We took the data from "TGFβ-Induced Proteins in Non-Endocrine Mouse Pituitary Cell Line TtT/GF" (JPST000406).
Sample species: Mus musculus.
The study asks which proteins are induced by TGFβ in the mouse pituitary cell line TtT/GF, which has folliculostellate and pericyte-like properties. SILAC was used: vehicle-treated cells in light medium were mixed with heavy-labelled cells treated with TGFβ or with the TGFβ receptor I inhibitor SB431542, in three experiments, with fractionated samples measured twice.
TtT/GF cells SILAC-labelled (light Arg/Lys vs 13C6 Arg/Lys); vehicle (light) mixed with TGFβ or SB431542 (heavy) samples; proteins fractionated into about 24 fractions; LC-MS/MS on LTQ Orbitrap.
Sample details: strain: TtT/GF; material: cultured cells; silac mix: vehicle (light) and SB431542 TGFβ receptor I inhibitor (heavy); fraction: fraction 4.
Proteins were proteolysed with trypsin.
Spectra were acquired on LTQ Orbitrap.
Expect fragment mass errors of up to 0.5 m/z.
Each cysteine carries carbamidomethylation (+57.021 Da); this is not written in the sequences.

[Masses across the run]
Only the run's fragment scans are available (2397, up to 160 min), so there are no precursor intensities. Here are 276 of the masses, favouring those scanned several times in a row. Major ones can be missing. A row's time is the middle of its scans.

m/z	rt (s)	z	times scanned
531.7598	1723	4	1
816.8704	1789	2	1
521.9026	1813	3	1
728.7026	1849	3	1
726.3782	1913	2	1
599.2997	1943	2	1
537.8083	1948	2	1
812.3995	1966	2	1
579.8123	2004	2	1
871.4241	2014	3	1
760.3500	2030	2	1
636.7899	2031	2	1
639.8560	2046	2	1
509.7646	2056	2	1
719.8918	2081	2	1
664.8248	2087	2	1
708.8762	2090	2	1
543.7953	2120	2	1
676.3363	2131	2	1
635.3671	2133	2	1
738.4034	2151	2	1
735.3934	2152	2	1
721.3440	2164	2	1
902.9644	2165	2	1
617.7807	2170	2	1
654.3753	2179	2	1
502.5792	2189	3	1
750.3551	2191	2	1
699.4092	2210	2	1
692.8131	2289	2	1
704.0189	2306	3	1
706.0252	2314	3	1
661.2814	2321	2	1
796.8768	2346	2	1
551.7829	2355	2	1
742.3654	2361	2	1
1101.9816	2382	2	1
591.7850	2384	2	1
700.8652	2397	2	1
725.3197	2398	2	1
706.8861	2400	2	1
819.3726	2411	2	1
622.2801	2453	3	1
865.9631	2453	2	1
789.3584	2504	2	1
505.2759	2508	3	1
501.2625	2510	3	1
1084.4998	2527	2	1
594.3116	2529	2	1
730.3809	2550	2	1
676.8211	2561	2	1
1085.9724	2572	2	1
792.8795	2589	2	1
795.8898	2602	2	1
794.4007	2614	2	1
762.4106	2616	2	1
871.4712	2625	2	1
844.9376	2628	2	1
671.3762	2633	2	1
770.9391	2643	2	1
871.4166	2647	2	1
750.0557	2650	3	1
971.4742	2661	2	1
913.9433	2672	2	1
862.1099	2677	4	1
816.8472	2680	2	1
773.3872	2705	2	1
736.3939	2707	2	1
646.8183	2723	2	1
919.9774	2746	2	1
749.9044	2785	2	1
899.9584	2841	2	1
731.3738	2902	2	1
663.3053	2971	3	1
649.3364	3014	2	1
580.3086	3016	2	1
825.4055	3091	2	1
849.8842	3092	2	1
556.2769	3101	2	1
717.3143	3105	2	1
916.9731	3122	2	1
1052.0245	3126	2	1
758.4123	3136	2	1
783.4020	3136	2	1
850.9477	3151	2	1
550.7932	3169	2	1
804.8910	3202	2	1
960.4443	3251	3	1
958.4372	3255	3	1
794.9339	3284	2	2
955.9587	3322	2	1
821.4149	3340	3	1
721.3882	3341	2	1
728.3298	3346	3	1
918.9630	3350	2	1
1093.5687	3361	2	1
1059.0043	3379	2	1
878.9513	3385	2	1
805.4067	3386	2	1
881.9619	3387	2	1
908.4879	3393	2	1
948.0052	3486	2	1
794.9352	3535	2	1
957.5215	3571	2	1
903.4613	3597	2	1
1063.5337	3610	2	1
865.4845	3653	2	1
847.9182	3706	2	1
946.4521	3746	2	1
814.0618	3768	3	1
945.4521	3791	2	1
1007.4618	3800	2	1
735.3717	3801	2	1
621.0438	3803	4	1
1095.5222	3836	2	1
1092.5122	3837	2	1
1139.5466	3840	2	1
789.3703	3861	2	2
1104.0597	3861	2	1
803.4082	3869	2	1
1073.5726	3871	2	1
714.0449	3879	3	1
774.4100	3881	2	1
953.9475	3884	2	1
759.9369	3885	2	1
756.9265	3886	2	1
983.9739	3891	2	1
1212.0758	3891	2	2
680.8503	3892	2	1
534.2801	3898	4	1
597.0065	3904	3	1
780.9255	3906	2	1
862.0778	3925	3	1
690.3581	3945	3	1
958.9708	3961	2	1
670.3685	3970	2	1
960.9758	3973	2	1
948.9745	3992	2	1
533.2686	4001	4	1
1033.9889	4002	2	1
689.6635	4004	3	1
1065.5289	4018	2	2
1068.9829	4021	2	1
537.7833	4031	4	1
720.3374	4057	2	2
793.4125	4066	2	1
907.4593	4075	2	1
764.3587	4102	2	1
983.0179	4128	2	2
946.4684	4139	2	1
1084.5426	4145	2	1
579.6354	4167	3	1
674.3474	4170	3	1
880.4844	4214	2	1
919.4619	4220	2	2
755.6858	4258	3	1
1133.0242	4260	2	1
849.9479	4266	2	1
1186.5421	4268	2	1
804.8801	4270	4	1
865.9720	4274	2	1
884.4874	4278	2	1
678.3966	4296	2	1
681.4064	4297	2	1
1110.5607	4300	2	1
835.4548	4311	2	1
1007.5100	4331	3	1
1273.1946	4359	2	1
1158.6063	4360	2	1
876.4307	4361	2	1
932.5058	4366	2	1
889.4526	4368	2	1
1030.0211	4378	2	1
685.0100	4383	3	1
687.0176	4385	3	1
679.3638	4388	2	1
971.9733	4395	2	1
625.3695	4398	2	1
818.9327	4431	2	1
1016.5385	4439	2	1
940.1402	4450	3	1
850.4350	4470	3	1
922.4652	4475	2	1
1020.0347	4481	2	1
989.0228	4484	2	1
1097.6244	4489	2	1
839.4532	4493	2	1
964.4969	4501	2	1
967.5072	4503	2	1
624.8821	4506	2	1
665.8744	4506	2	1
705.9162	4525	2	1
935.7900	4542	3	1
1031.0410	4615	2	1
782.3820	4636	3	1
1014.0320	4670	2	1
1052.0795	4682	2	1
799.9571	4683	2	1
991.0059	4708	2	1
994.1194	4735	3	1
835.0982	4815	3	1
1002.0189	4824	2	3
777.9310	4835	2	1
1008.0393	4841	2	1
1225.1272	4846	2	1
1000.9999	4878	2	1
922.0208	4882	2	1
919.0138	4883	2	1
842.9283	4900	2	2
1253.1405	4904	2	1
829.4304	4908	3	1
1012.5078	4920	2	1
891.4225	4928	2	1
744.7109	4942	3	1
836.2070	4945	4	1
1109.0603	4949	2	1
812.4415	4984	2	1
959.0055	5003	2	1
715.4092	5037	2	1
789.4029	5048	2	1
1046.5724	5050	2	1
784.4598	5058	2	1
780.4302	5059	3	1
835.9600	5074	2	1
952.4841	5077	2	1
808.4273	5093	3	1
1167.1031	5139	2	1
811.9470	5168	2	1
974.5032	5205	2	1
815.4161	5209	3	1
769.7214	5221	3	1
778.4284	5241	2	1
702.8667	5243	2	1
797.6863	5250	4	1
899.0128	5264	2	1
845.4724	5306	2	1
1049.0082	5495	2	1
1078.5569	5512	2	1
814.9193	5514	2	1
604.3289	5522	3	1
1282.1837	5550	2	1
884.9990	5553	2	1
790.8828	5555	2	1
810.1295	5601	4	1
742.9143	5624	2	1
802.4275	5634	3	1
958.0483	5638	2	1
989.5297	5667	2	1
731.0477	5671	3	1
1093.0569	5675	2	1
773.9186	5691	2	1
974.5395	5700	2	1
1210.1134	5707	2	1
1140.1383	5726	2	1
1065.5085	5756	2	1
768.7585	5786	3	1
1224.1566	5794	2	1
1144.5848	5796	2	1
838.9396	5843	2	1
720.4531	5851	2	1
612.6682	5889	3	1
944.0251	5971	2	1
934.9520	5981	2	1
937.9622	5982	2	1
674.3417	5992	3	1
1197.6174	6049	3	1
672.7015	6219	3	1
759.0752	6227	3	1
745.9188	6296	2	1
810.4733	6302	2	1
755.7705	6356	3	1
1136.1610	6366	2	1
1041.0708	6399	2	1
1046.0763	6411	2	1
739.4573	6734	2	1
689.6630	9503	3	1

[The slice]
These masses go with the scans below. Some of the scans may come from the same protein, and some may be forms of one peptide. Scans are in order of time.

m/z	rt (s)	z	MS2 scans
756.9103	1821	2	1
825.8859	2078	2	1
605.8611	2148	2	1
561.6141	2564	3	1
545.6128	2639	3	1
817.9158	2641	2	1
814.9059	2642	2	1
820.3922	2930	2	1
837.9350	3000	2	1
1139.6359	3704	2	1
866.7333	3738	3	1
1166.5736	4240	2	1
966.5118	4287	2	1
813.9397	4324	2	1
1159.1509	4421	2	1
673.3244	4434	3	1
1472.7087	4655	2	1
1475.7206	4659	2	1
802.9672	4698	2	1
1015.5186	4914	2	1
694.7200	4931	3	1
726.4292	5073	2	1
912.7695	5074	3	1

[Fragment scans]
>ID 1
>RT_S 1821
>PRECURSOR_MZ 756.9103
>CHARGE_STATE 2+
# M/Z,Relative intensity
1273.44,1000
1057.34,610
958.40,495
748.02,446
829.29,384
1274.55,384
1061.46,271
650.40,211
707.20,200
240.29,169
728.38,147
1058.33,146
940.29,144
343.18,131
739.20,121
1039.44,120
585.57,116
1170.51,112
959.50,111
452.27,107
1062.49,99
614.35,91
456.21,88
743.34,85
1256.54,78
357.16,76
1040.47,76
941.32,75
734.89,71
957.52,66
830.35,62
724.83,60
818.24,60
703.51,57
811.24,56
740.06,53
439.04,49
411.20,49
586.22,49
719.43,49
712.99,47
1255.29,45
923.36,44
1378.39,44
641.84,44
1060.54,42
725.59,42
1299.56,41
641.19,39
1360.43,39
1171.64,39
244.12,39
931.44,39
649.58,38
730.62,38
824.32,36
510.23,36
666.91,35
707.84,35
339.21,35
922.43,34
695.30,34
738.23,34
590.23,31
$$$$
Proposed peptide: VNEIVETNR[Label:13C(6)]PDSK[Label:13C(6)] - 0.99
Protein: 26S proteasome non-ATPase regulatory subunit 6 (Psmd6, Q99JI4)
Fragment matches: 240.29 [y2], 343.18 [b3], 439.04 [b4-NH3], 452.27 [y4], 456.21 [b4], 585.57 [y10++], 614.35 [y5], 650.40 [y11++], 707.20 [y12++], 728.38 [y6], 748.02 [precursor-H2O++], 811.24 [y7-H2O], 829.29 [y7], 830.35 [y7 iso1], 940.29 [y8-H2O], 958.40 [y8], 959.50 [y8 iso1], 1039.44 [y9-H2O], 1057.34 [y9], 1058.33 [y9 iso1], 1061.46 [b9], 1062.49 [b9 iso1], 1170.51 [y10], 1171.64 [y10 iso1], 1256.54 [b11-NH3], 1273.44 [b11], 1274.55 [b11 iso1], 1299.56 [y11], 1360.43 [b12]

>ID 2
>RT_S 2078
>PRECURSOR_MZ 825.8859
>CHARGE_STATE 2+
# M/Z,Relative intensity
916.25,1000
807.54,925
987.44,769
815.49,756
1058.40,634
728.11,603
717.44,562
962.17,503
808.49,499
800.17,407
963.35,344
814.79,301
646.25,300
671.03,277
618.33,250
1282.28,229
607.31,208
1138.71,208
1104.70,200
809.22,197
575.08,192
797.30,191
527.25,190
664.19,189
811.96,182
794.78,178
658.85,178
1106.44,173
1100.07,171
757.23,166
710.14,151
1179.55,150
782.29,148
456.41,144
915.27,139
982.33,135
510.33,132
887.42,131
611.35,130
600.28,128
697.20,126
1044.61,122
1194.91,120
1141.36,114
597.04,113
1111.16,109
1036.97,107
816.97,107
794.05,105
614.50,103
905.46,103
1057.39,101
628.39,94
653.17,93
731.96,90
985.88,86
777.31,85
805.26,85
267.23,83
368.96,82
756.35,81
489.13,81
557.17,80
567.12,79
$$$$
Proposed peptide: GTSFEAAATSGGSASSEK[Label:13C(6)] - 0.99
Protein: Electron transfer flavoprotein subunit alpha, mitochondrial (Etfa, Q99LC5)
Fragment matches: 368.96 [y3], 527.25 [y5], 557.17 [y13-NH3++], 575.08 [b6-H2O], 646.25 [b7-H2O], 653.17 [y7-H2O], 664.19 [b7], 671.03 [y7], 728.11 [y8], 797.30 [y17++ or y9-H2O], 815.49 [y9], 816.97 [precursor-H2O++], 916.25 [y10], 987.44 [y11], 1058.40 [y12], 1106.44 [b13-H2O], 1282.28 [b15]

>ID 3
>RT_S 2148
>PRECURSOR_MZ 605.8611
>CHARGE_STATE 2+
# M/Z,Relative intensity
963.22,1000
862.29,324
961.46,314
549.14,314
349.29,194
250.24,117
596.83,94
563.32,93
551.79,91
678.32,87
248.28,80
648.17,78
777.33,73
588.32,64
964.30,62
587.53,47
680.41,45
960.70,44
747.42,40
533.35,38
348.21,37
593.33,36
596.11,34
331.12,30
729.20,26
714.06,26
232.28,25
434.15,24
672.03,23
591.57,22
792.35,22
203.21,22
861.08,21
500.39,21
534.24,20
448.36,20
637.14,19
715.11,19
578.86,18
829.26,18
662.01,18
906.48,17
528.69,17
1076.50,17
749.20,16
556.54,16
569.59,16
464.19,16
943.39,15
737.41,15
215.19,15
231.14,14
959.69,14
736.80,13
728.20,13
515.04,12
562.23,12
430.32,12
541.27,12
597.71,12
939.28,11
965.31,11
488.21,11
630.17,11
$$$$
Proposed peptide: IK[Label:13C(6)]GEVDVDVPK[Label:13C(6)] - 0.99
Protein: AHNAK nucleoprotein (Ahnak, E9Q616)
Fragment matches: 232.28 [y2-H2O], 248.28 [b2], 250.24 [y2], 349.29 [y3], 434.15 [b4], 533.35 [b5], 549.14 [y10++], 563.32 [y5], 596.83 [precursor-H2O++], 648.17 [b6], 678.32 [y6], 747.42 [b7], 777.33 [y7], 862.29 [b8], 961.46 [b9], 963.22 [y9], 964.30 [y9 iso1]

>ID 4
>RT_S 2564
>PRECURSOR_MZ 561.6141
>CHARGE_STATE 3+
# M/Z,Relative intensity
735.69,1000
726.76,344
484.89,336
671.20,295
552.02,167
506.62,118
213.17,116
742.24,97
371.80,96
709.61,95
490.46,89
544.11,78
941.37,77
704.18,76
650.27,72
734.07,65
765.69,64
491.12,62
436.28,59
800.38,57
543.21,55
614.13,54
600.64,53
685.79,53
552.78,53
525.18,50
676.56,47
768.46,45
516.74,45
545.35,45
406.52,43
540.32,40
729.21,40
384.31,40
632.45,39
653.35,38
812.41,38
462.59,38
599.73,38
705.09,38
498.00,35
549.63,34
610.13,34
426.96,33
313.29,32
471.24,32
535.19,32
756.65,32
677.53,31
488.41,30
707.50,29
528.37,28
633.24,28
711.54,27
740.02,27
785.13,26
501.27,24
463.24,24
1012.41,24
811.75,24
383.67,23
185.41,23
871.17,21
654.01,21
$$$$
Proposed peptide: VLPMNTGVEAGETACK[Label:13C(6)] - 0.99
Protein: Ornithine aminotransferase, mitochondrial (Oat, P29758)
Fragment matches: 213.17 [b2], 371.80 [y7++], 436.28 [y8++], 506.62 [b10++], 535.19 [b11++], 599.73 [b12++], 614.13 [y5], 671.20 [y6], 685.79 [b14++], 726.76 [y14-H2O++], 735.69 [y14++], 742.24 [y7], 812.41 [b8], 941.37 [b9], 1012.41 [b10]

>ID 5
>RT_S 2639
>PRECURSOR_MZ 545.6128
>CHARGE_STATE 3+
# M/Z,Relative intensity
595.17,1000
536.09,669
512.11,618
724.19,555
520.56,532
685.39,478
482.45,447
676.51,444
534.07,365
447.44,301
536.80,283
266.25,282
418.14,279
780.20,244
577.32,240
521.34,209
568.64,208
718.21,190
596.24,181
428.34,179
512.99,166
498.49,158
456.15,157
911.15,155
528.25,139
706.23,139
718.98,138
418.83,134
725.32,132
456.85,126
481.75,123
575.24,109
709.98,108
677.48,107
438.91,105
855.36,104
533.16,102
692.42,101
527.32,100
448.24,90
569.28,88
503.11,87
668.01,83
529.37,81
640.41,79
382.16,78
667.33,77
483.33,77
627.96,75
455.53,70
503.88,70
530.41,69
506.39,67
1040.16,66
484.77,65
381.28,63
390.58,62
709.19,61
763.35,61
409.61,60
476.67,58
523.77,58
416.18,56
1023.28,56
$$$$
Proposed peptide: AQLHDTNMELTDLK[Label:13C(6)] - 0.99
Protein: Protein phosphatase 1 regulatory subunit 12A (Ppp1r12a, Q9DBR7)
Fragment matches: 266.25 [y2], 381.28 [y3], 390.58 [b7++], 428.34 [y7++], 456.15 [b8++], 482.45 [y4], 483.33 [y4 iso1], 520.56 [b9++], 536.09 [y9++], 577.32 [b10++], 595.17 [y5], 596.24 [y5 iso1], 627.96 [b11++], 685.39 [b12++], 706.23 [y6-H2O], 709.19 [y12-H2O++], 718.21 [y12++], 724.19 [y6], 725.32 [y6 iso1], 780.20 [b7], 855.36 [y7], 911.15 [b8], 1023.28 [b9-NH3], 1040.16 [b9]

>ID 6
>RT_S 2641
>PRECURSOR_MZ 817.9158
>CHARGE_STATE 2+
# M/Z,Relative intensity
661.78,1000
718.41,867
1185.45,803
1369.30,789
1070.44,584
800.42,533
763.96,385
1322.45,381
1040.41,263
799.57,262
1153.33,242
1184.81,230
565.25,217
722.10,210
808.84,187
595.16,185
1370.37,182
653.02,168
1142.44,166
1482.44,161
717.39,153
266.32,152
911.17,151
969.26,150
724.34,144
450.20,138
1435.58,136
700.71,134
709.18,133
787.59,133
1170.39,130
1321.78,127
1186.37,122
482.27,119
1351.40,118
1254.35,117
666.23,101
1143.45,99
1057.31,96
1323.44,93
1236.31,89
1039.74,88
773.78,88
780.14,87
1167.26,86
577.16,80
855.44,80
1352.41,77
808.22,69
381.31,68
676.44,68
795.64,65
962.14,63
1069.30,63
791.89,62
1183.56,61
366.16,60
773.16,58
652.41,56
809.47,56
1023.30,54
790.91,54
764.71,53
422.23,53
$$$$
Same neutral mass as scan 5, in a different charge state and at about the same time. Shared peaks include scan 5's b8, b9, y3, y4, y5, y6, y7 and y12++.
Proposed peptide: AQLHDTNMELTDLK[Label:13C(6)] - 0.99
Protein: Protein phosphatase 1 regulatory subunit 12A (Ppp1r12a, Q9DBR7)
Fragment matches: 381.31 [y3], 422.23 [a4], 450.20 [b4], 482.27 [y4], 565.25 [b5], 595.16 [y5], 661.78 [y11++], 666.23 [b6], 718.41 [y12++], 724.34 [y6], 773.16 [y13-H2O++], 780.14 [b7], 808.84 [precursor-H2O++], 855.44 [y7], 911.17 [b8], 969.26 [y8], 1023.30 [b9-NH3], 1040.41 [b9], 1070.44 [y9], 1153.33 [b10], 1185.45 [y10], 1186.37 [y10 iso1], 1236.31 [b11-H2O], 1254.35 [b11], 1322.45 [y11], 1323.44 [y11 iso1], 1351.40 [b12-H2O], 1369.30 [b12], 1370.37 [b12 iso1], 1435.58 [y12], 1482.44 [b13]

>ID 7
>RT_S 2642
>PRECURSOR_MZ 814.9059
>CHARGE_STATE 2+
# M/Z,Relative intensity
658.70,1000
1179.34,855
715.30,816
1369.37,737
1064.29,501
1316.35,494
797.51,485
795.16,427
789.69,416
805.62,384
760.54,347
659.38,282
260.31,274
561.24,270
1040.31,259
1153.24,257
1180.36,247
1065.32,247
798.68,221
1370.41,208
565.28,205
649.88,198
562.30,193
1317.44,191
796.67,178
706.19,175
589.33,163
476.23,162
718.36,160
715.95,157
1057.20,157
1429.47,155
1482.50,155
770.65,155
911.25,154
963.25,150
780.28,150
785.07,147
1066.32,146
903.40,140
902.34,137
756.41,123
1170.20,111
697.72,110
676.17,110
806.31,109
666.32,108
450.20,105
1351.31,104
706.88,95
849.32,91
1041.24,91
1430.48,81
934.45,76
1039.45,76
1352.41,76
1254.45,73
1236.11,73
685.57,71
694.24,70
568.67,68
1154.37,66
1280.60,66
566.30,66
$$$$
Relative to scan 5, this peptide measures about 6.02 Da lighter. Shared peaks include that scan's b7, b8 and b9. Shifted by that mass, divided by the ion's charge: that scan's y4 to 476.23, y5 to 589.33, y6 to 718.36, y7 to 849.32, y12++ to 715.30.
Proposed peptide: AQLHDTNMELTDLK - 0.99
Protein: Protein phosphatase 1 regulatory subunit 12A (Ppp1r12a, Q9DBR7)
Fragment matches: 450.20 [b4], 476.23 [y4], 565.28 [b5], 566.30 [b5 iso1], 589.33 [y5], 658.70 [y11++], 666.32 [b6], 715.30 [y12++], 718.36 [y6], 780.28 [b7], 805.62 [precursor-H2O++], 849.32 [y7], 911.25 [b8], 963.25 [y8], 1040.31 [b9], 1041.24 [b9 iso1], 1064.29 [y9], 1065.32 [y9 iso1], 1153.24 [b10], 1154.37 [b10 iso1], 1179.34 [y10], 1180.36 [y10 iso1], 1254.45 [b11], 1316.35 [y11], 1317.44 [y11 iso1], 1351.31 [b12-H2O], 1369.37 [b12], 1370.41 [b12 iso1], 1429.47 [y12], 1430.48 [y12 iso1], 1482.50 [b13]

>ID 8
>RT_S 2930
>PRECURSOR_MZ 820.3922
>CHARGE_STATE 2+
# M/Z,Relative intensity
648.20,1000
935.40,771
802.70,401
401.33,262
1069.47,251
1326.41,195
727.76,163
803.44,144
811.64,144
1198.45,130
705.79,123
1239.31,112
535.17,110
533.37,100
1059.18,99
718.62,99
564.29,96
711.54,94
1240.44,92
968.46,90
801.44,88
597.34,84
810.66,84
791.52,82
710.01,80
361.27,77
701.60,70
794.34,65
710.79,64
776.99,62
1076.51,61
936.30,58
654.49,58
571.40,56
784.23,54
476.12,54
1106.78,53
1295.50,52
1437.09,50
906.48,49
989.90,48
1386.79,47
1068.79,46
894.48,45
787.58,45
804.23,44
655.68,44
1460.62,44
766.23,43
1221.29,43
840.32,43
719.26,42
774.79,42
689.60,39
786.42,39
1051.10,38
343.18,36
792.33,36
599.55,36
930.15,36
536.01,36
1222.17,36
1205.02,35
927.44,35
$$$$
Proposed peptide: ANQQETEQFYFTK[Label:13C(6)] - 0.99
Protein: SLIT-ROBO Rho GTPase-activating protein 2 (Srgap2, Q91Z67)
Fragment matches: 401.33 [y3], 535.17 [y8++], 564.29 [y4], 571.40 [b5], 711.54 [y5], 727.76 [y11++], 784.23 [b7-NH3], 801.44 [b7], 811.64 [precursor-H2O++], 968.46 [y7], 1069.47 [y8], 1076.51 [b9], 1198.45 [y9], 1239.31 [b10], 1240.44 [b10 iso1], 1326.41 [y10]

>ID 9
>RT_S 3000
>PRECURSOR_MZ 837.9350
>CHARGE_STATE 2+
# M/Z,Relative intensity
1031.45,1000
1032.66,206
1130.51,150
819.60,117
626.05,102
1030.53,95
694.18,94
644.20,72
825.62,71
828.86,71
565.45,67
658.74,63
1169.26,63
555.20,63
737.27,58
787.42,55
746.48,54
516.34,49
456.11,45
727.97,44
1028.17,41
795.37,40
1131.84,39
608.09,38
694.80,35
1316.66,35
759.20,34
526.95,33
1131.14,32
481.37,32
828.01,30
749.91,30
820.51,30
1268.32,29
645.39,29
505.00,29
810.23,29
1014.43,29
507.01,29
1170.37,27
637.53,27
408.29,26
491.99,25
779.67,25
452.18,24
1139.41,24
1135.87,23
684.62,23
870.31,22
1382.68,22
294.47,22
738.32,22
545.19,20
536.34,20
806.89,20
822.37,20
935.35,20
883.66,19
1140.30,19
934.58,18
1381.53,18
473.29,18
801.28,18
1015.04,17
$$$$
Proposed peptide: ASEAGEVPFNHEILR[Label:13C(6)] - 0.99
Protein: COP9 signalosome complex subunit 6 (Cops6, O88545)
Fragment matches: 516.34 [y8++], 536.34 [y4], 545.19 [b6], 626.05 [b7-H2O], 644.20 [b7], 645.39 [b7 iso1], 658.74 [y11++], 694.18 [y12++], 787.42 [y6], 828.86 [precursor-H2O++], 870.31 [b9-H2O], 1014.43 [y8-NH3], 1031.45 [y8], 1130.51 [y9], 1139.41 [b11], 1140.30 [b11 iso1], 1268.32 [b12], 1316.66 [y11], 1381.53 [b13]

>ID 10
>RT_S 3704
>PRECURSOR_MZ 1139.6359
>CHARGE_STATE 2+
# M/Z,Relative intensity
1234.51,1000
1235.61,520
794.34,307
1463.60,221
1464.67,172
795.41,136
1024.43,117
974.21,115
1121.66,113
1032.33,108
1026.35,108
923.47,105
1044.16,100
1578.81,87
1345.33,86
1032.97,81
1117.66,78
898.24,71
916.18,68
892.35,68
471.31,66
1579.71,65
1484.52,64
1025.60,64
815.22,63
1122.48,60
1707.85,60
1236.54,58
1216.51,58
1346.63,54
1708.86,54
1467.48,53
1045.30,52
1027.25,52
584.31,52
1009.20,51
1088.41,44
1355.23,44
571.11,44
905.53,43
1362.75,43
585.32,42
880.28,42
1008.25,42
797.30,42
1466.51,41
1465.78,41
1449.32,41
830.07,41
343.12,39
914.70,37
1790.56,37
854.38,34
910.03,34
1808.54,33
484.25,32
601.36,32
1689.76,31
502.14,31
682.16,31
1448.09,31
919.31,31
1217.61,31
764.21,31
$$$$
Proposed peptide: TIVQEEDTQPLTEPIIKPVK - 0.99
Protein: 116 kDa U5 small nuclear ribonucleoprotein component (Eftud2, O08810)
Fragment matches: 343.12 [y3], 471.31 [y4], 571.11 [b5], 584.31 [y5], 682.16 [b6-H2O], 794.34 [y7], 795.41 [y7 iso1], 797.30 [b7-H2O], 815.22 [b7], 854.38 [y15++], 898.24 [b8-H2O], 905.53 [y8-H2O], 916.18 [b8], 923.47 [y8], 1024.43 [y9], 1025.60 [y9 iso1], 1026.35 [b9-H2O], 1032.33 [y18++], 1044.16 [b9], 1045.30 [b9 iso1], 1216.51 [y11-H2O], 1234.51 [y11], 1235.61 [y11 iso1], 1362.75 [y12], 1463.60 [y13], 1464.67 [y13 iso1], 1466.51 [b13-H2O], 1467.48 [b13-NH3], 1484.52 [b13], 1578.81 [y14], 1579.71 [y14 iso1], 1689.76 [y15-H2O], 1707.85 [y15], 1708.86 [y15 iso1]

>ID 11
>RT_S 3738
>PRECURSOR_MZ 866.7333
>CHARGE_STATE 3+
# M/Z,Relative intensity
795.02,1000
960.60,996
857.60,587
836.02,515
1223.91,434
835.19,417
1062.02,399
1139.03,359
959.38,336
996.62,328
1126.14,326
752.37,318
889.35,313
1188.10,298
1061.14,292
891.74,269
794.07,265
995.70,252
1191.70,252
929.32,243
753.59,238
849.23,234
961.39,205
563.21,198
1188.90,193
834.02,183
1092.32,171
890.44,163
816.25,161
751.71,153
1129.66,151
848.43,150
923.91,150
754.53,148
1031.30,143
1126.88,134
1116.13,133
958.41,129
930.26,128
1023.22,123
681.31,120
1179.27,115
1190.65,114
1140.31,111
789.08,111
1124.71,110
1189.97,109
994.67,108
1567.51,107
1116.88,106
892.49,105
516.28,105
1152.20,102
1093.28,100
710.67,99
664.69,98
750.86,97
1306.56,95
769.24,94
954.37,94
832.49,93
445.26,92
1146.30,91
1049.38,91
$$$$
Proposed peptide: SEMEMAHLYSLCDAAHAQTEVAK[Label:13C(6)] - 0.99
Protein: Mitochondrial import receptor subunit TOM70 (Tomm70, Q9CZW5)
Fragment matches: 445.26 [y8++], 516.28 [y10++], 681.31 [y6], 752.37 [y7], 795.02 [y21+++], 816.25 [b7], 835.19 [y15++], 889.35 [y8], 890.44 [y8 iso1], 923.91 [b16++], 929.32 [b8], 930.26 [b8 iso1], 959.38 [b17++], 960.60 [y9 or y17++], 1031.30 [y10], 1092.32 [b9], 1093.28 [b9 iso1], 1126.14 [y20++], 1179.27 [b10 or b21-H2O++], 1188.10 [b21++], 1191.70 [y21++], 1223.91 [b22++], 1306.56 [y12], 1567.51 [b13]

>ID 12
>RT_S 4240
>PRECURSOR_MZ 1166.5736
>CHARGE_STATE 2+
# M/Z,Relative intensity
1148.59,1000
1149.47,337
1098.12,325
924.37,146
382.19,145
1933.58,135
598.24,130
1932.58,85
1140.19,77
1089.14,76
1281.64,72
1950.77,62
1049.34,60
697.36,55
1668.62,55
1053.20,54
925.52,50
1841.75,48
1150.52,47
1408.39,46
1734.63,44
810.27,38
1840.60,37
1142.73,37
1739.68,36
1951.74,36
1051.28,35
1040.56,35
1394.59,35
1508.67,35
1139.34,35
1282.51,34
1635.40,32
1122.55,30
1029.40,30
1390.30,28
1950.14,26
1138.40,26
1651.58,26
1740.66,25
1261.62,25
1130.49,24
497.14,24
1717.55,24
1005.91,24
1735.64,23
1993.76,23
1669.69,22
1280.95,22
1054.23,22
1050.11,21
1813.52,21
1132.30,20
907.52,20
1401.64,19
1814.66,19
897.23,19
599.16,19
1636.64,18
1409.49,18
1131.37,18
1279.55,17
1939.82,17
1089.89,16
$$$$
Proposed peptide: HPSAVTACNLDLENLVTDSNR[Label:13C(6)] - 0.99
Protein: Coatomer subunit gamma-1 (Copg1, Q9QZE5)
Fragment matches: 382.19 [y3], 497.14 [y4], 598.24 [y5], 599.16 [y5 iso1], 697.36 [y6], 810.27 [y7], 924.37 [y8], 925.52 [y8 iso1], 1005.91 [y18++], 1049.34 [y19++], 1051.28 [b10], 1053.20 [y9], 1054.23 [y9 iso1], 1098.12 [y20++], 1138.40 [a11], 1148.59 [b11-H2O or y10-H2O], 1261.62 [b12-H2O], 1279.55 [b12], 1281.64 [y11], 1282.51 [y11 iso1], 1394.59 [y12], 1408.39 [b13], 1409.49 [b13 iso1], 1508.67 [y13], 1651.58 [y14-NH3], 1668.62 [y14], 1669.69 [y14 iso1], 1717.55 [b16-NH3], 1734.63 [b16], 1735.64 [b16 iso1], 1739.68 [y15], 1740.66 [y15 iso1], 1840.60 [y16], 1841.75 [y16 iso1], 1932.58 [b18-H2O], 1933.58 [b18-NH3], 1939.82 [y17], 1950.77 [b18], 1951.74 [b18 iso1], 1993.76 [y18-NH3]

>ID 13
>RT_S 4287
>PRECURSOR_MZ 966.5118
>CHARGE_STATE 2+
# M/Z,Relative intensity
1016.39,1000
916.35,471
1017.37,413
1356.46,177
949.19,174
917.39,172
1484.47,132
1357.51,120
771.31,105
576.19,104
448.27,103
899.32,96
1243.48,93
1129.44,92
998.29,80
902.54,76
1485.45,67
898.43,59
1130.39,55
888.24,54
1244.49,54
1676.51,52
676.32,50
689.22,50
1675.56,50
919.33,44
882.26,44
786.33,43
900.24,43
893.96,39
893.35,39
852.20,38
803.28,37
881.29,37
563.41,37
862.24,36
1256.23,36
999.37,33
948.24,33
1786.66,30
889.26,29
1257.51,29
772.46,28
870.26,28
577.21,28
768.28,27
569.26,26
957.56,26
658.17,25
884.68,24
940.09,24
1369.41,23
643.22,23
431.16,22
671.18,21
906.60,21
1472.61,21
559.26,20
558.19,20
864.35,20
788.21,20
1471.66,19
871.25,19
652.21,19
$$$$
Proposed peptide: KQGFDLNIPGGEIDTSLK - 0.99
Protein: AHNAK nucleoprotein (Ahnak, E9Q616)
Fragment matches: 431.16 [y4-NH3], 448.27 [y4], 558.19 [b5-H2O], 559.26 [b5-NH3], 576.19 [b5], 577.21 [b5 iso1], 658.17 [y6-H2O], 671.18 [b6-H2O], 676.32 [y6], 689.22 [b6], 786.33 [b7-NH3], 788.21 [y7-NH3], 803.28 [b7], 862.24 [y8], 898.43 [b8-H2O], 899.32 [b8-NH3], 900.24 [b8-NH3 iso1], 916.35 [b8], 917.39 [b8 iso1], 919.33 [y9], 957.56 [precursor-H2O++], 998.29 [y10-H2O], 1016.39 [y10], 1017.37 [y10 iso1], 1129.44 [y11], 1130.39 [y11 iso1], 1243.48 [y12], 1244.49 [y12 iso1], 1356.46 [y13], 1357.51 [y13 iso1], 1471.66 [y14], 1472.61 [y14 iso1], 1484.47 [b14], 1485.45 [b14 iso1], 1786.66 [y17-NH3]

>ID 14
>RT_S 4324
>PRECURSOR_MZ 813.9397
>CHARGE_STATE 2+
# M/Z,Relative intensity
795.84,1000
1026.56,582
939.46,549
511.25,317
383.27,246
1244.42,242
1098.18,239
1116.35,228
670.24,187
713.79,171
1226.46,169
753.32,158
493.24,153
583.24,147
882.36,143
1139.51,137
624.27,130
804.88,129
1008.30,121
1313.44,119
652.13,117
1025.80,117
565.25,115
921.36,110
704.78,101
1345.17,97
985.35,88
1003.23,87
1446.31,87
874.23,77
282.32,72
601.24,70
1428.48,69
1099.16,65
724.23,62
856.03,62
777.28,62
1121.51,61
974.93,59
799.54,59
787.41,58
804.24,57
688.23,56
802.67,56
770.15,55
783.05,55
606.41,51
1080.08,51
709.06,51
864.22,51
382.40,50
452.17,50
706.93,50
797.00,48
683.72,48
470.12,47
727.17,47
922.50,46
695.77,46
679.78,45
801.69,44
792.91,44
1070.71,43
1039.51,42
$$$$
Proposed peptide: SILSSLSGEELQTTR[Label:13C(6)] - 0.99
Protein: Protein FAM114A2 (Fam114a2, Q8VE88)
Fragment matches: 282.32 [y2], 383.27 [y3 or b4-H2O], 493.24 [y4-H2O], 511.25 [y4], 583.24 [b6-H2O], 601.24 [b6], 606.41 [y5-H2O], 624.27 [y5], 670.24 [b7-H2O], 688.23 [b7], 704.78 [y13-H2O++], 713.79 [y13++], 727.17 [b8-H2O], 753.32 [y6], 804.88 [precursor-H2O++], 864.22 [y7-H2O], 874.23 [b9], 882.36 [y7], 921.36 [y8-H2O], 939.46 [y8], 985.35 [b10-H2O], 1003.23 [b10], 1008.30 [y9-H2O], 1026.56 [y9], 1116.35 [b11], 1121.51 [y10-H2O], 1139.51 [y10], 1226.46 [y11], 1244.42 [b12], 1313.44 [y12]

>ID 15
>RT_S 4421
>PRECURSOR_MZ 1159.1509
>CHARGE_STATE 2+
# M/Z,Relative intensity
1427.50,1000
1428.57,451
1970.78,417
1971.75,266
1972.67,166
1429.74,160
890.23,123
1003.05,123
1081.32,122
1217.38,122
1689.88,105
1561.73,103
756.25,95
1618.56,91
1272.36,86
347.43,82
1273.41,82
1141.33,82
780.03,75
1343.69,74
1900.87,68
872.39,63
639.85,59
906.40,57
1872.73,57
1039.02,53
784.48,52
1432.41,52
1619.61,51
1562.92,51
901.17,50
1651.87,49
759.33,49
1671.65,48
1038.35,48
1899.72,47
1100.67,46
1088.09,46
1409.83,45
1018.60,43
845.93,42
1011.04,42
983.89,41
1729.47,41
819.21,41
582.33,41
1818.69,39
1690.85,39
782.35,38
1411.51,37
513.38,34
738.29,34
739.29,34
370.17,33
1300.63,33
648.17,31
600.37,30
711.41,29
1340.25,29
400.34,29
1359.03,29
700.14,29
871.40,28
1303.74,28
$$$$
Proposed peptide: AAVAWEAGK[Label:13C(6)]PLSIEEIEVAPPK[Label:13C(6)] - 0.99
Protein: Alcohol dehydrogenase class-3 (Adh5, P28474)
Fragment matches: 738.29 [b8-H2O], 756.25 [b8], 759.33 [y7], 871.40 [y8-NH3], 872.39 [b9-H2O], 890.23 [b9], 1003.05 [y18++], 1038.35 [y19++], 1088.09 [y20++], 1100.67 [b11], 1217.38 [y11], 1300.63 [b13], 1411.51 [b14-H2O], 1427.50 [y13], 1428.57 [y13 iso1], 1561.73 [y14], 1562.92 [y14 iso1], 1618.56 [y15], 1619.61 [y15 iso1], 1689.88 [y16], 1690.85 [y16 iso1], 1818.69 [y17], 1899.72 [b18], 1970.78 [b19], 1971.75 [b19 iso1]

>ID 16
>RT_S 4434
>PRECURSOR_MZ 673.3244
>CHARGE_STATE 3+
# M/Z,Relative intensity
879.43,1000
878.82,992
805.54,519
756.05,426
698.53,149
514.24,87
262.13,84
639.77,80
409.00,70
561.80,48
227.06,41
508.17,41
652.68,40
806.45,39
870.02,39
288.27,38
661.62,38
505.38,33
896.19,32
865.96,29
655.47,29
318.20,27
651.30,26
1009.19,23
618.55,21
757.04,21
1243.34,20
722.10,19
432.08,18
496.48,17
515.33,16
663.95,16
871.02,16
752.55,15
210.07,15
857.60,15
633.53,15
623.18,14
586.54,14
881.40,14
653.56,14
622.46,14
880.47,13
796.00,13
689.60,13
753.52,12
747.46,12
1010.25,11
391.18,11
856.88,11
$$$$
Proposed peptide: TCFVDCLIEQTHPEIR - 0.99
Protein: 116 kDa U5 small nuclear ribonucleoprotein component (Eftud2, O08810)
Fragment matches: 262.13 [b2], 288.27 [y2], 409.00 [b3], 508.17 [b4], 514.24 [y4], 515.33 [y4 iso1], 561.80 [y9++], 618.55 [y10++], 639.77 [y15+++], 651.30 [y5], 698.53 [y11++], 756.05 [y12++], 805.54 [y13++], 865.96 [b14++], 870.02 [y14-H2O++], 879.43 [y14++], 896.19 [b7]

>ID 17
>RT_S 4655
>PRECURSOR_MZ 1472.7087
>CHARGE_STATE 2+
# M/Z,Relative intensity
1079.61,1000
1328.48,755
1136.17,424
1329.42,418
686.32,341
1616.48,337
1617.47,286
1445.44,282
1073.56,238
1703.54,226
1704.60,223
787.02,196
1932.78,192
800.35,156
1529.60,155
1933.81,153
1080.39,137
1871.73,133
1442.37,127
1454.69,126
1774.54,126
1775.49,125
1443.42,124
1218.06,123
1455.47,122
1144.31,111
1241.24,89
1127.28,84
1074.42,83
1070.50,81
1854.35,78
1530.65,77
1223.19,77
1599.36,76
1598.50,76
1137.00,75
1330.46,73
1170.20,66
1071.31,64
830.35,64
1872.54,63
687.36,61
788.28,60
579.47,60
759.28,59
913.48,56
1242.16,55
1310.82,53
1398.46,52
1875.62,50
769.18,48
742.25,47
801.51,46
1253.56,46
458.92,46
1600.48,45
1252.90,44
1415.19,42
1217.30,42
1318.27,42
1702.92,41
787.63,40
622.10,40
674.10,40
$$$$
Proposed peptide: YFEAYLPQGTASSSNPSACLNPTVLEK - 0.99
Protein: 5-hydroxymethyl-dUMP N-hydrolase (Dnph1, Q80VJ3)
Fragment matches: 674.10 [b5], 686.32 [y6], 687.36 [y6 iso1], 759.28 [a6], 769.18 [b6-H2O], 787.02 [b6], 800.35 [y7], 801.51 [y7 iso1], 913.48 [y8], 1070.50 [y21-H2O++], 1073.56 [y9], 1074.42 [y9 iso1], 1079.61 [y21++], 1127.28 [y10-NH3 or y22-H2O++], 1136.17 [y22++], 1144.31 [y10], 1170.20 [b10], 1218.06 [y23++], 1241.24 [b11], 1242.16 [b11 iso1], 1252.90 [y24++], 1328.48 [y12 or b12], 1398.46 [b13-NH3], 1442.37 [y13], 1443.42 [y13 iso1], 1529.60 [y14], 1530.65 [y14 iso1], 1616.48 [y15 or b15], 1703.54 [y16], 1704.60 [y16 iso1], 1774.54 [y17], 1775.49 [y17 iso1], 1871.73 [b18], 1872.54 [b18 iso1], 1875.62 [y18], 1932.78 [y19], 1933.81 [y19 iso1]

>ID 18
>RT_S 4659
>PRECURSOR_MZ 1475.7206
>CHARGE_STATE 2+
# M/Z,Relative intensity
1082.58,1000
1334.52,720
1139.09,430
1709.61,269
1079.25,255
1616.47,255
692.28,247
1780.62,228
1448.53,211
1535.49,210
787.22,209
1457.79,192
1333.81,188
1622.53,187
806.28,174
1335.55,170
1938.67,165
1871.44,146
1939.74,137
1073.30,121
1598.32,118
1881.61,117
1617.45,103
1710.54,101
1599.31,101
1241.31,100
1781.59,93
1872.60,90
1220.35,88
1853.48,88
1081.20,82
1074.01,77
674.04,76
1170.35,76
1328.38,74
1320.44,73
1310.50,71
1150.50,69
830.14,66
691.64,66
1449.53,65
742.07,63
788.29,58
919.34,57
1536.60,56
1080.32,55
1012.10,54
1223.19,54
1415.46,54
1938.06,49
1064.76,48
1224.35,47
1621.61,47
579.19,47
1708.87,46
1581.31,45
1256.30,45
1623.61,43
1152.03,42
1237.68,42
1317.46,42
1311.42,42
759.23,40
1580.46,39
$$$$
Compared with scan 17, this peptide measures about 6.02 Da heavier. Shared peaks include scan 17's b5, b6, b10, b11 and b18. Moved by the same mass: scan 17's y6 to 692.28, y7 to 806.28, y8 to 919.34, y9 to 1079.25, y10 to 1150.50.
Proposed peptide: YFEAYLPQGTASSSNPSACLNPTVLEK[Label:13C(6)] - 0.99
Protein: 5-hydroxymethyl-dUMP N-hydrolase (Dnph1, Q80VJ3)
Fragment matches: 674.04 [b5], 692.28 [y6], 787.22 [b6], 806.28 [y7], 919.34 [y8], 1012.10 [b8], 1073.30 [y21-H2O++], 1079.25 [y9], 1080.32 [y9 iso1], 1082.58 [y21++], 1139.09 [y22++], 1150.50 [y10], 1170.35 [b10], 1220.35 [y11-NH3 or y23++], 1223.19 [b11-H2O], 1241.31 [b11], 1310.50 [b12-H2O], 1317.46 [y12-NH3], 1320.44 [y25++], 1328.38 [b12], 1334.52 [y12], 1335.55 [y12 iso1], 1415.46 [b13], 1448.53 [y13], 1449.53 [y13 iso1], 1535.49 [y14], 1536.60 [y14 iso1], 1598.32 [b15-H2O], 1599.31 [b15-H2O iso1], 1616.47 [b15], 1617.45 [b15 iso1], 1622.53 [y15], 1623.61 [y15 iso1], 1709.61 [y16], 1710.54 [y16 iso1], 1780.62 [y17], 1781.59 [y17 iso1], 1853.48 [b18-H2O], 1871.44 [b18], 1872.60 [b18 iso1], 1881.61 [y18], 1938.67 [y19], 1939.74 [y19 iso1]

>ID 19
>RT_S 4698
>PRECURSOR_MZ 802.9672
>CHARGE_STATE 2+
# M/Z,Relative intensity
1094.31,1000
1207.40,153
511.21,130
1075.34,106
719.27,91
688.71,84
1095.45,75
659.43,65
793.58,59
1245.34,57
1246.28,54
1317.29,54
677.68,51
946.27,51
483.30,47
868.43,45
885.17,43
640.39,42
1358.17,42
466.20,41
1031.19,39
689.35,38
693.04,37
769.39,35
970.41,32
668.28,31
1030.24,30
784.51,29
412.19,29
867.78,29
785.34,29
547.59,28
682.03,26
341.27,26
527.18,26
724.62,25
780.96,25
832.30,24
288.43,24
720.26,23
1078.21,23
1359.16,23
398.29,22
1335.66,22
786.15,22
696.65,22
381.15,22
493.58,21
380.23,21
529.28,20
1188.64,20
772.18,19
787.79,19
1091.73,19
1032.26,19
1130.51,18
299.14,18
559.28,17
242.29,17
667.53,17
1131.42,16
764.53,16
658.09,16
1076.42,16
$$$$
Proposed peptide: VGIQLPEVELSVSTK[Label:13C(6)] - 0.99
Protein: AHNAK nucleoprotein (Ahnak, E9Q616)
Fragment matches: 341.27 [y3], 380.23 [b4-H2O], 381.15 [b4-NH3], 398.29 [b4], 483.30 [a5], 511.21 [b5], 527.18 [y5], 640.39 [y6], 668.28 [y12++], 719.27 [b7-H2O], 769.39 [y7], 868.43 [y8], 1094.31 [y10], 1095.45 [y10 iso1], 1207.40 [y11], 1335.66 [y12]

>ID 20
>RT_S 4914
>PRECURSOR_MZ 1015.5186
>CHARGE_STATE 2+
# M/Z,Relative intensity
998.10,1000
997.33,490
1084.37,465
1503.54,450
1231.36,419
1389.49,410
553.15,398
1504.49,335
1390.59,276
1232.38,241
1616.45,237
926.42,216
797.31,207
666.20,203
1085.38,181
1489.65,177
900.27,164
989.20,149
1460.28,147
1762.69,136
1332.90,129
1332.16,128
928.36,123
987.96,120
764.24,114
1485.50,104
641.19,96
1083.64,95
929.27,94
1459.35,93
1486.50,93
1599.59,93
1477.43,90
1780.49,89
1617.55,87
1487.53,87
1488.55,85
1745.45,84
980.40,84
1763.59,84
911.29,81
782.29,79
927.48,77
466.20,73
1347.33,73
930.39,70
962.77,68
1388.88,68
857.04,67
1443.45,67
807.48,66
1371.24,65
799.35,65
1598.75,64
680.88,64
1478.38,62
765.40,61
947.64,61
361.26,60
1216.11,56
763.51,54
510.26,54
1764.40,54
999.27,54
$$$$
Proposed peptide: VNSLLNGTFSAEMLSSEPK[Label:13C(6)] - 0.99
Protein: tRNA (adenine(58)-N(1))-methyltransferase non-catalytic subunit TRM6 (Trmt6, Q8CE96)
Fragment matches: 466.20 [y4], 510.26 [b5-NH3], 553.15 [y5], 641.19 [b6], 666.20 [y6], 782.29 [b8-NH3], 797.31 [y7], 799.35 [b8], 926.42 [y8], 927.48 [y8 iso1], 928.36 [b9-H2O], 980.40 [y9-NH3], 997.33 [y9], 1084.37 [y10], 1085.38 [y10 iso1], 1231.36 [y11], 1232.38 [y11 iso1], 1347.33 [b13-NH3], 1389.49 [y13], 1390.59 [y13 iso1], 1477.43 [b14], 1478.38 [b14 iso1], 1485.50 [y14-H2O], 1503.54 [y14], 1504.49 [y14 iso1], 1598.75 [y15-H2O], 1599.59 [y15-NH3], 1762.69 [b17-H2O], 1763.59 [b17-H2O iso1]

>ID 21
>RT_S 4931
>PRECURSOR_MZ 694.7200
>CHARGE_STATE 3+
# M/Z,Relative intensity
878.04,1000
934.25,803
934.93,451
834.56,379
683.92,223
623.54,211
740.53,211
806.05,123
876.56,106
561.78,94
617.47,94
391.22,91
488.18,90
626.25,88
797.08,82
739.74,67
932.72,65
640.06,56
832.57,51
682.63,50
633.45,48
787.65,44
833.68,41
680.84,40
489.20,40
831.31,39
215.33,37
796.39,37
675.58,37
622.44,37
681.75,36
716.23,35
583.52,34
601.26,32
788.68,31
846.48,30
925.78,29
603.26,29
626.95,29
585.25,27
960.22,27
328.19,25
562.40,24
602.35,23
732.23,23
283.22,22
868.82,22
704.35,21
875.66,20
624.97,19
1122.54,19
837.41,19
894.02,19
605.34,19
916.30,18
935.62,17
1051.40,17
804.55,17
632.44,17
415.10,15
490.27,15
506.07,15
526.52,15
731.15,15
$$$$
Proposed peptide: TLISGMIDEPHAIVVDPLR[Label:13C(6)] - 0.99
Protein: Prolow-density lipoprotein receptor-related protein 1 (Lrp1, Q91ZX7)
Fragment matches: 215.33 [b2], 328.19 [b3], 391.22 [y3], 488.18 [y4-H2O or y13-H2O+++], 561.78 [y10++], 585.25 [b6-H2O], 603.26 [b6], 617.47 [y11-H2O++ or y17-H2O+++], 623.54 [y17+++], 626.25 [y11++], 633.45 [b12++], 683.92 [y12++], 704.35 [y6], 716.23 [b7], 740.53 [y13++], 797.08 [y14-H2O++], 806.05 [y14++], 831.31 [b8], 834.56 [y15++], 846.48 [b16++], 878.04 [y16++], 934.25 [y17++]

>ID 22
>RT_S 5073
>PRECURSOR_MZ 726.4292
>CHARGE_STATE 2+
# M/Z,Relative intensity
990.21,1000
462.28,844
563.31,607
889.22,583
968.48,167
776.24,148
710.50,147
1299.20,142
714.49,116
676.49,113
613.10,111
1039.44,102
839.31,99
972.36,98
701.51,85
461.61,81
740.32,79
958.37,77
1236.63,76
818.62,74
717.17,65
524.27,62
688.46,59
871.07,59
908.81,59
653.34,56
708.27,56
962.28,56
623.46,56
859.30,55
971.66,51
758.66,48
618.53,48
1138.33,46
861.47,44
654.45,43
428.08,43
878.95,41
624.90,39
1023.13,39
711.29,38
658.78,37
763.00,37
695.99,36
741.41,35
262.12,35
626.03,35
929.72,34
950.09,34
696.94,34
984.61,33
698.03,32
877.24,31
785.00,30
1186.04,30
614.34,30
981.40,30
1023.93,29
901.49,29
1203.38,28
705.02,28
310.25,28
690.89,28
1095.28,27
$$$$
Proposed peptide: ALEVAEYLTPVLK[Label:13C(6)] - 0.99
Protein: Ubiquitin-like-conjugating enzyme ATG3 (Atg3, Q9CPX6)
Fragment matches: 462.28 [y4], 563.31 [y5], 613.10 [b6], 676.49 [y6], 690.89 [y12++], 776.24 [b7], 839.31 [y7], 889.22 [b8], 968.48 [y8], 972.36 [b9-H2O], 990.21 [b9], 1039.44 [y9]

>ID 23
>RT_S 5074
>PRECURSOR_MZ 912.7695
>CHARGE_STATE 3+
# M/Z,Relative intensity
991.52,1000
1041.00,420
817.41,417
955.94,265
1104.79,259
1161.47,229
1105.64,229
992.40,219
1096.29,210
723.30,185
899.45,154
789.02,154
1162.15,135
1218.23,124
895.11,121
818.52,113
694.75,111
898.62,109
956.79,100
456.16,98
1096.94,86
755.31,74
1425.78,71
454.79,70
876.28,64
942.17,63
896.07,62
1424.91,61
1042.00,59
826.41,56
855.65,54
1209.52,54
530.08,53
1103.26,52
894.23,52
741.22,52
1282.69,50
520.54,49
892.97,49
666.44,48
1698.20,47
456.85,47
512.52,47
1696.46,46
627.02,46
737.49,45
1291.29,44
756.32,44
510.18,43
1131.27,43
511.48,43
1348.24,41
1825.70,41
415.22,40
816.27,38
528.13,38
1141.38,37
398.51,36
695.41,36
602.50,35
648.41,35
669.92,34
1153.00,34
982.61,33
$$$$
Proposed peptide: TAELLQVANYGMGGQYEPHFDFSR[Label:13C(6)] - 0.99
Protein: Prolyl 4-hydroxylase subunit alpha-2 (P4ha2, Q60716)
Fragment matches: 456.16 [y7++], 528.13 [b5], 530.08 [y4], 602.50 [y9++], 723.30 [y12++], 737.49 [b7-H2O], 755.31 [b7], 756.32 [b7 iso1], 789.02 [y13++], 817.41 [y14++], 826.41 [b8], 855.65 [y22+++], 898.62 [y15++], 955.94 [y16++], 982.61 [y17-H2O++], 991.52 [y17++], 1041.00 [y18++], 1161.47 [y20++ or b21++], 1218.23 [y21++], 1282.69 [y22++], 1825.70 [b17]

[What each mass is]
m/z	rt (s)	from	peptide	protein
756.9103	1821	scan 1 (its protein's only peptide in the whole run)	VNEIVETNR[Label:13C(6)]PDSK[Label:13C(6)]	Psmd6 (rests on one peptide)
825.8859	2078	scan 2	GTSFEAAATSGGSASSEK[Label:13C(6)]	Etfa
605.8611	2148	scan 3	IK[Label:13C(6)]GEVDVDVPK[Label:13C(6)]	Ahnak
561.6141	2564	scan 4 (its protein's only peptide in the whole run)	VLPMNTGVEAGETACK[Label:13C(6)]	Oat (rests on one peptide)
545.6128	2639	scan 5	AQLHDTNMELTDLK[Label:13C(6)]	Ppp1r12a
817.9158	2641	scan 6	AQLHDTNMELTDLK[Label:13C(6)]	Ppp1r12a
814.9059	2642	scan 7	AQLHDTNMELTDLK	Ppp1r12a
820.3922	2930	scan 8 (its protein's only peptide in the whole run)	ANQQETEQFYFTK[Label:13C(6)]	Srgap2 (rests on one peptide)
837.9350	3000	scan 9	ASEAGEVPFNHEILR[Label:13C(6)]	Cops6
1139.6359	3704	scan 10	TIVQEEDTQPLTEPIIKPVK	Eftud2
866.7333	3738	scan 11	SEMEMAHLYSLCDAAHAQTEVAK[Label:13C(6)]	Tomm70
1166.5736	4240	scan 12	HPSAVTACNLDLENLVTDSNR[Label:13C(6)]	Copg1
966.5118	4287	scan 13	KQGFDLNIPGGEIDTSLK	Ahnak
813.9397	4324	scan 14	SILSSLSGEELQTTR[Label:13C(6)]	Fam114a2
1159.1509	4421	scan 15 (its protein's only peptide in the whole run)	AAVAWEAGK[Label:13C(6)]PLSIEEIEVAPPK[Label:13C(6)]	Adh5 (rests on one peptide)
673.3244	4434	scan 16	TCFVDCLIEQTHPEIR	Eftud2
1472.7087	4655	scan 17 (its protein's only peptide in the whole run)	YFEAYLPQGTASSSNPSACLNPTVLEK	Dnph1 (rests on one peptide)
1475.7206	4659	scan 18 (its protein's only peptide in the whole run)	YFEAYLPQGTASSSNPSACLNPTVLEK[Label:13C(6)]	Dnph1 (rests on one peptide)
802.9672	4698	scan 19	VGIQLPEVELSVSTK[Label:13C(6)]	Ahnak
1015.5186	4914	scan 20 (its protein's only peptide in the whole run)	VNSLLNGTFSAEMLSSEPK[Label:13C(6)]	Trmt6 (rests on one peptide)
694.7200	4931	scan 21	TLISGMIDEPHAIVVDPLR[Label:13C(6)]	Lrp1
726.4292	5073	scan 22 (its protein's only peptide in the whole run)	ALEVAEYLTPVLK[Label:13C(6)]	Atg3 (rests on one peptide)
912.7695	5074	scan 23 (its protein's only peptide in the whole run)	TAELLQVANYGMGGQYEPHFDFSR[Label:13C(6)]	P4ha2 (rests on one peptide)

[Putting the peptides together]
- Scans 3, 13 and 19: 3 peptides of AHNAK nucleoprotein (Ahnak, E9Q616). These scans cover residues 2384-2394, 4819-4836 and 5640-5654 of its 5656 residues.
- Scans 10 and 16: 2 peptides of 116 kDa U5 small nuclear ribonucleoprotein component (Eftud2, O08810). These scans cover residues 78-97 and 142-157 of its 971 residues.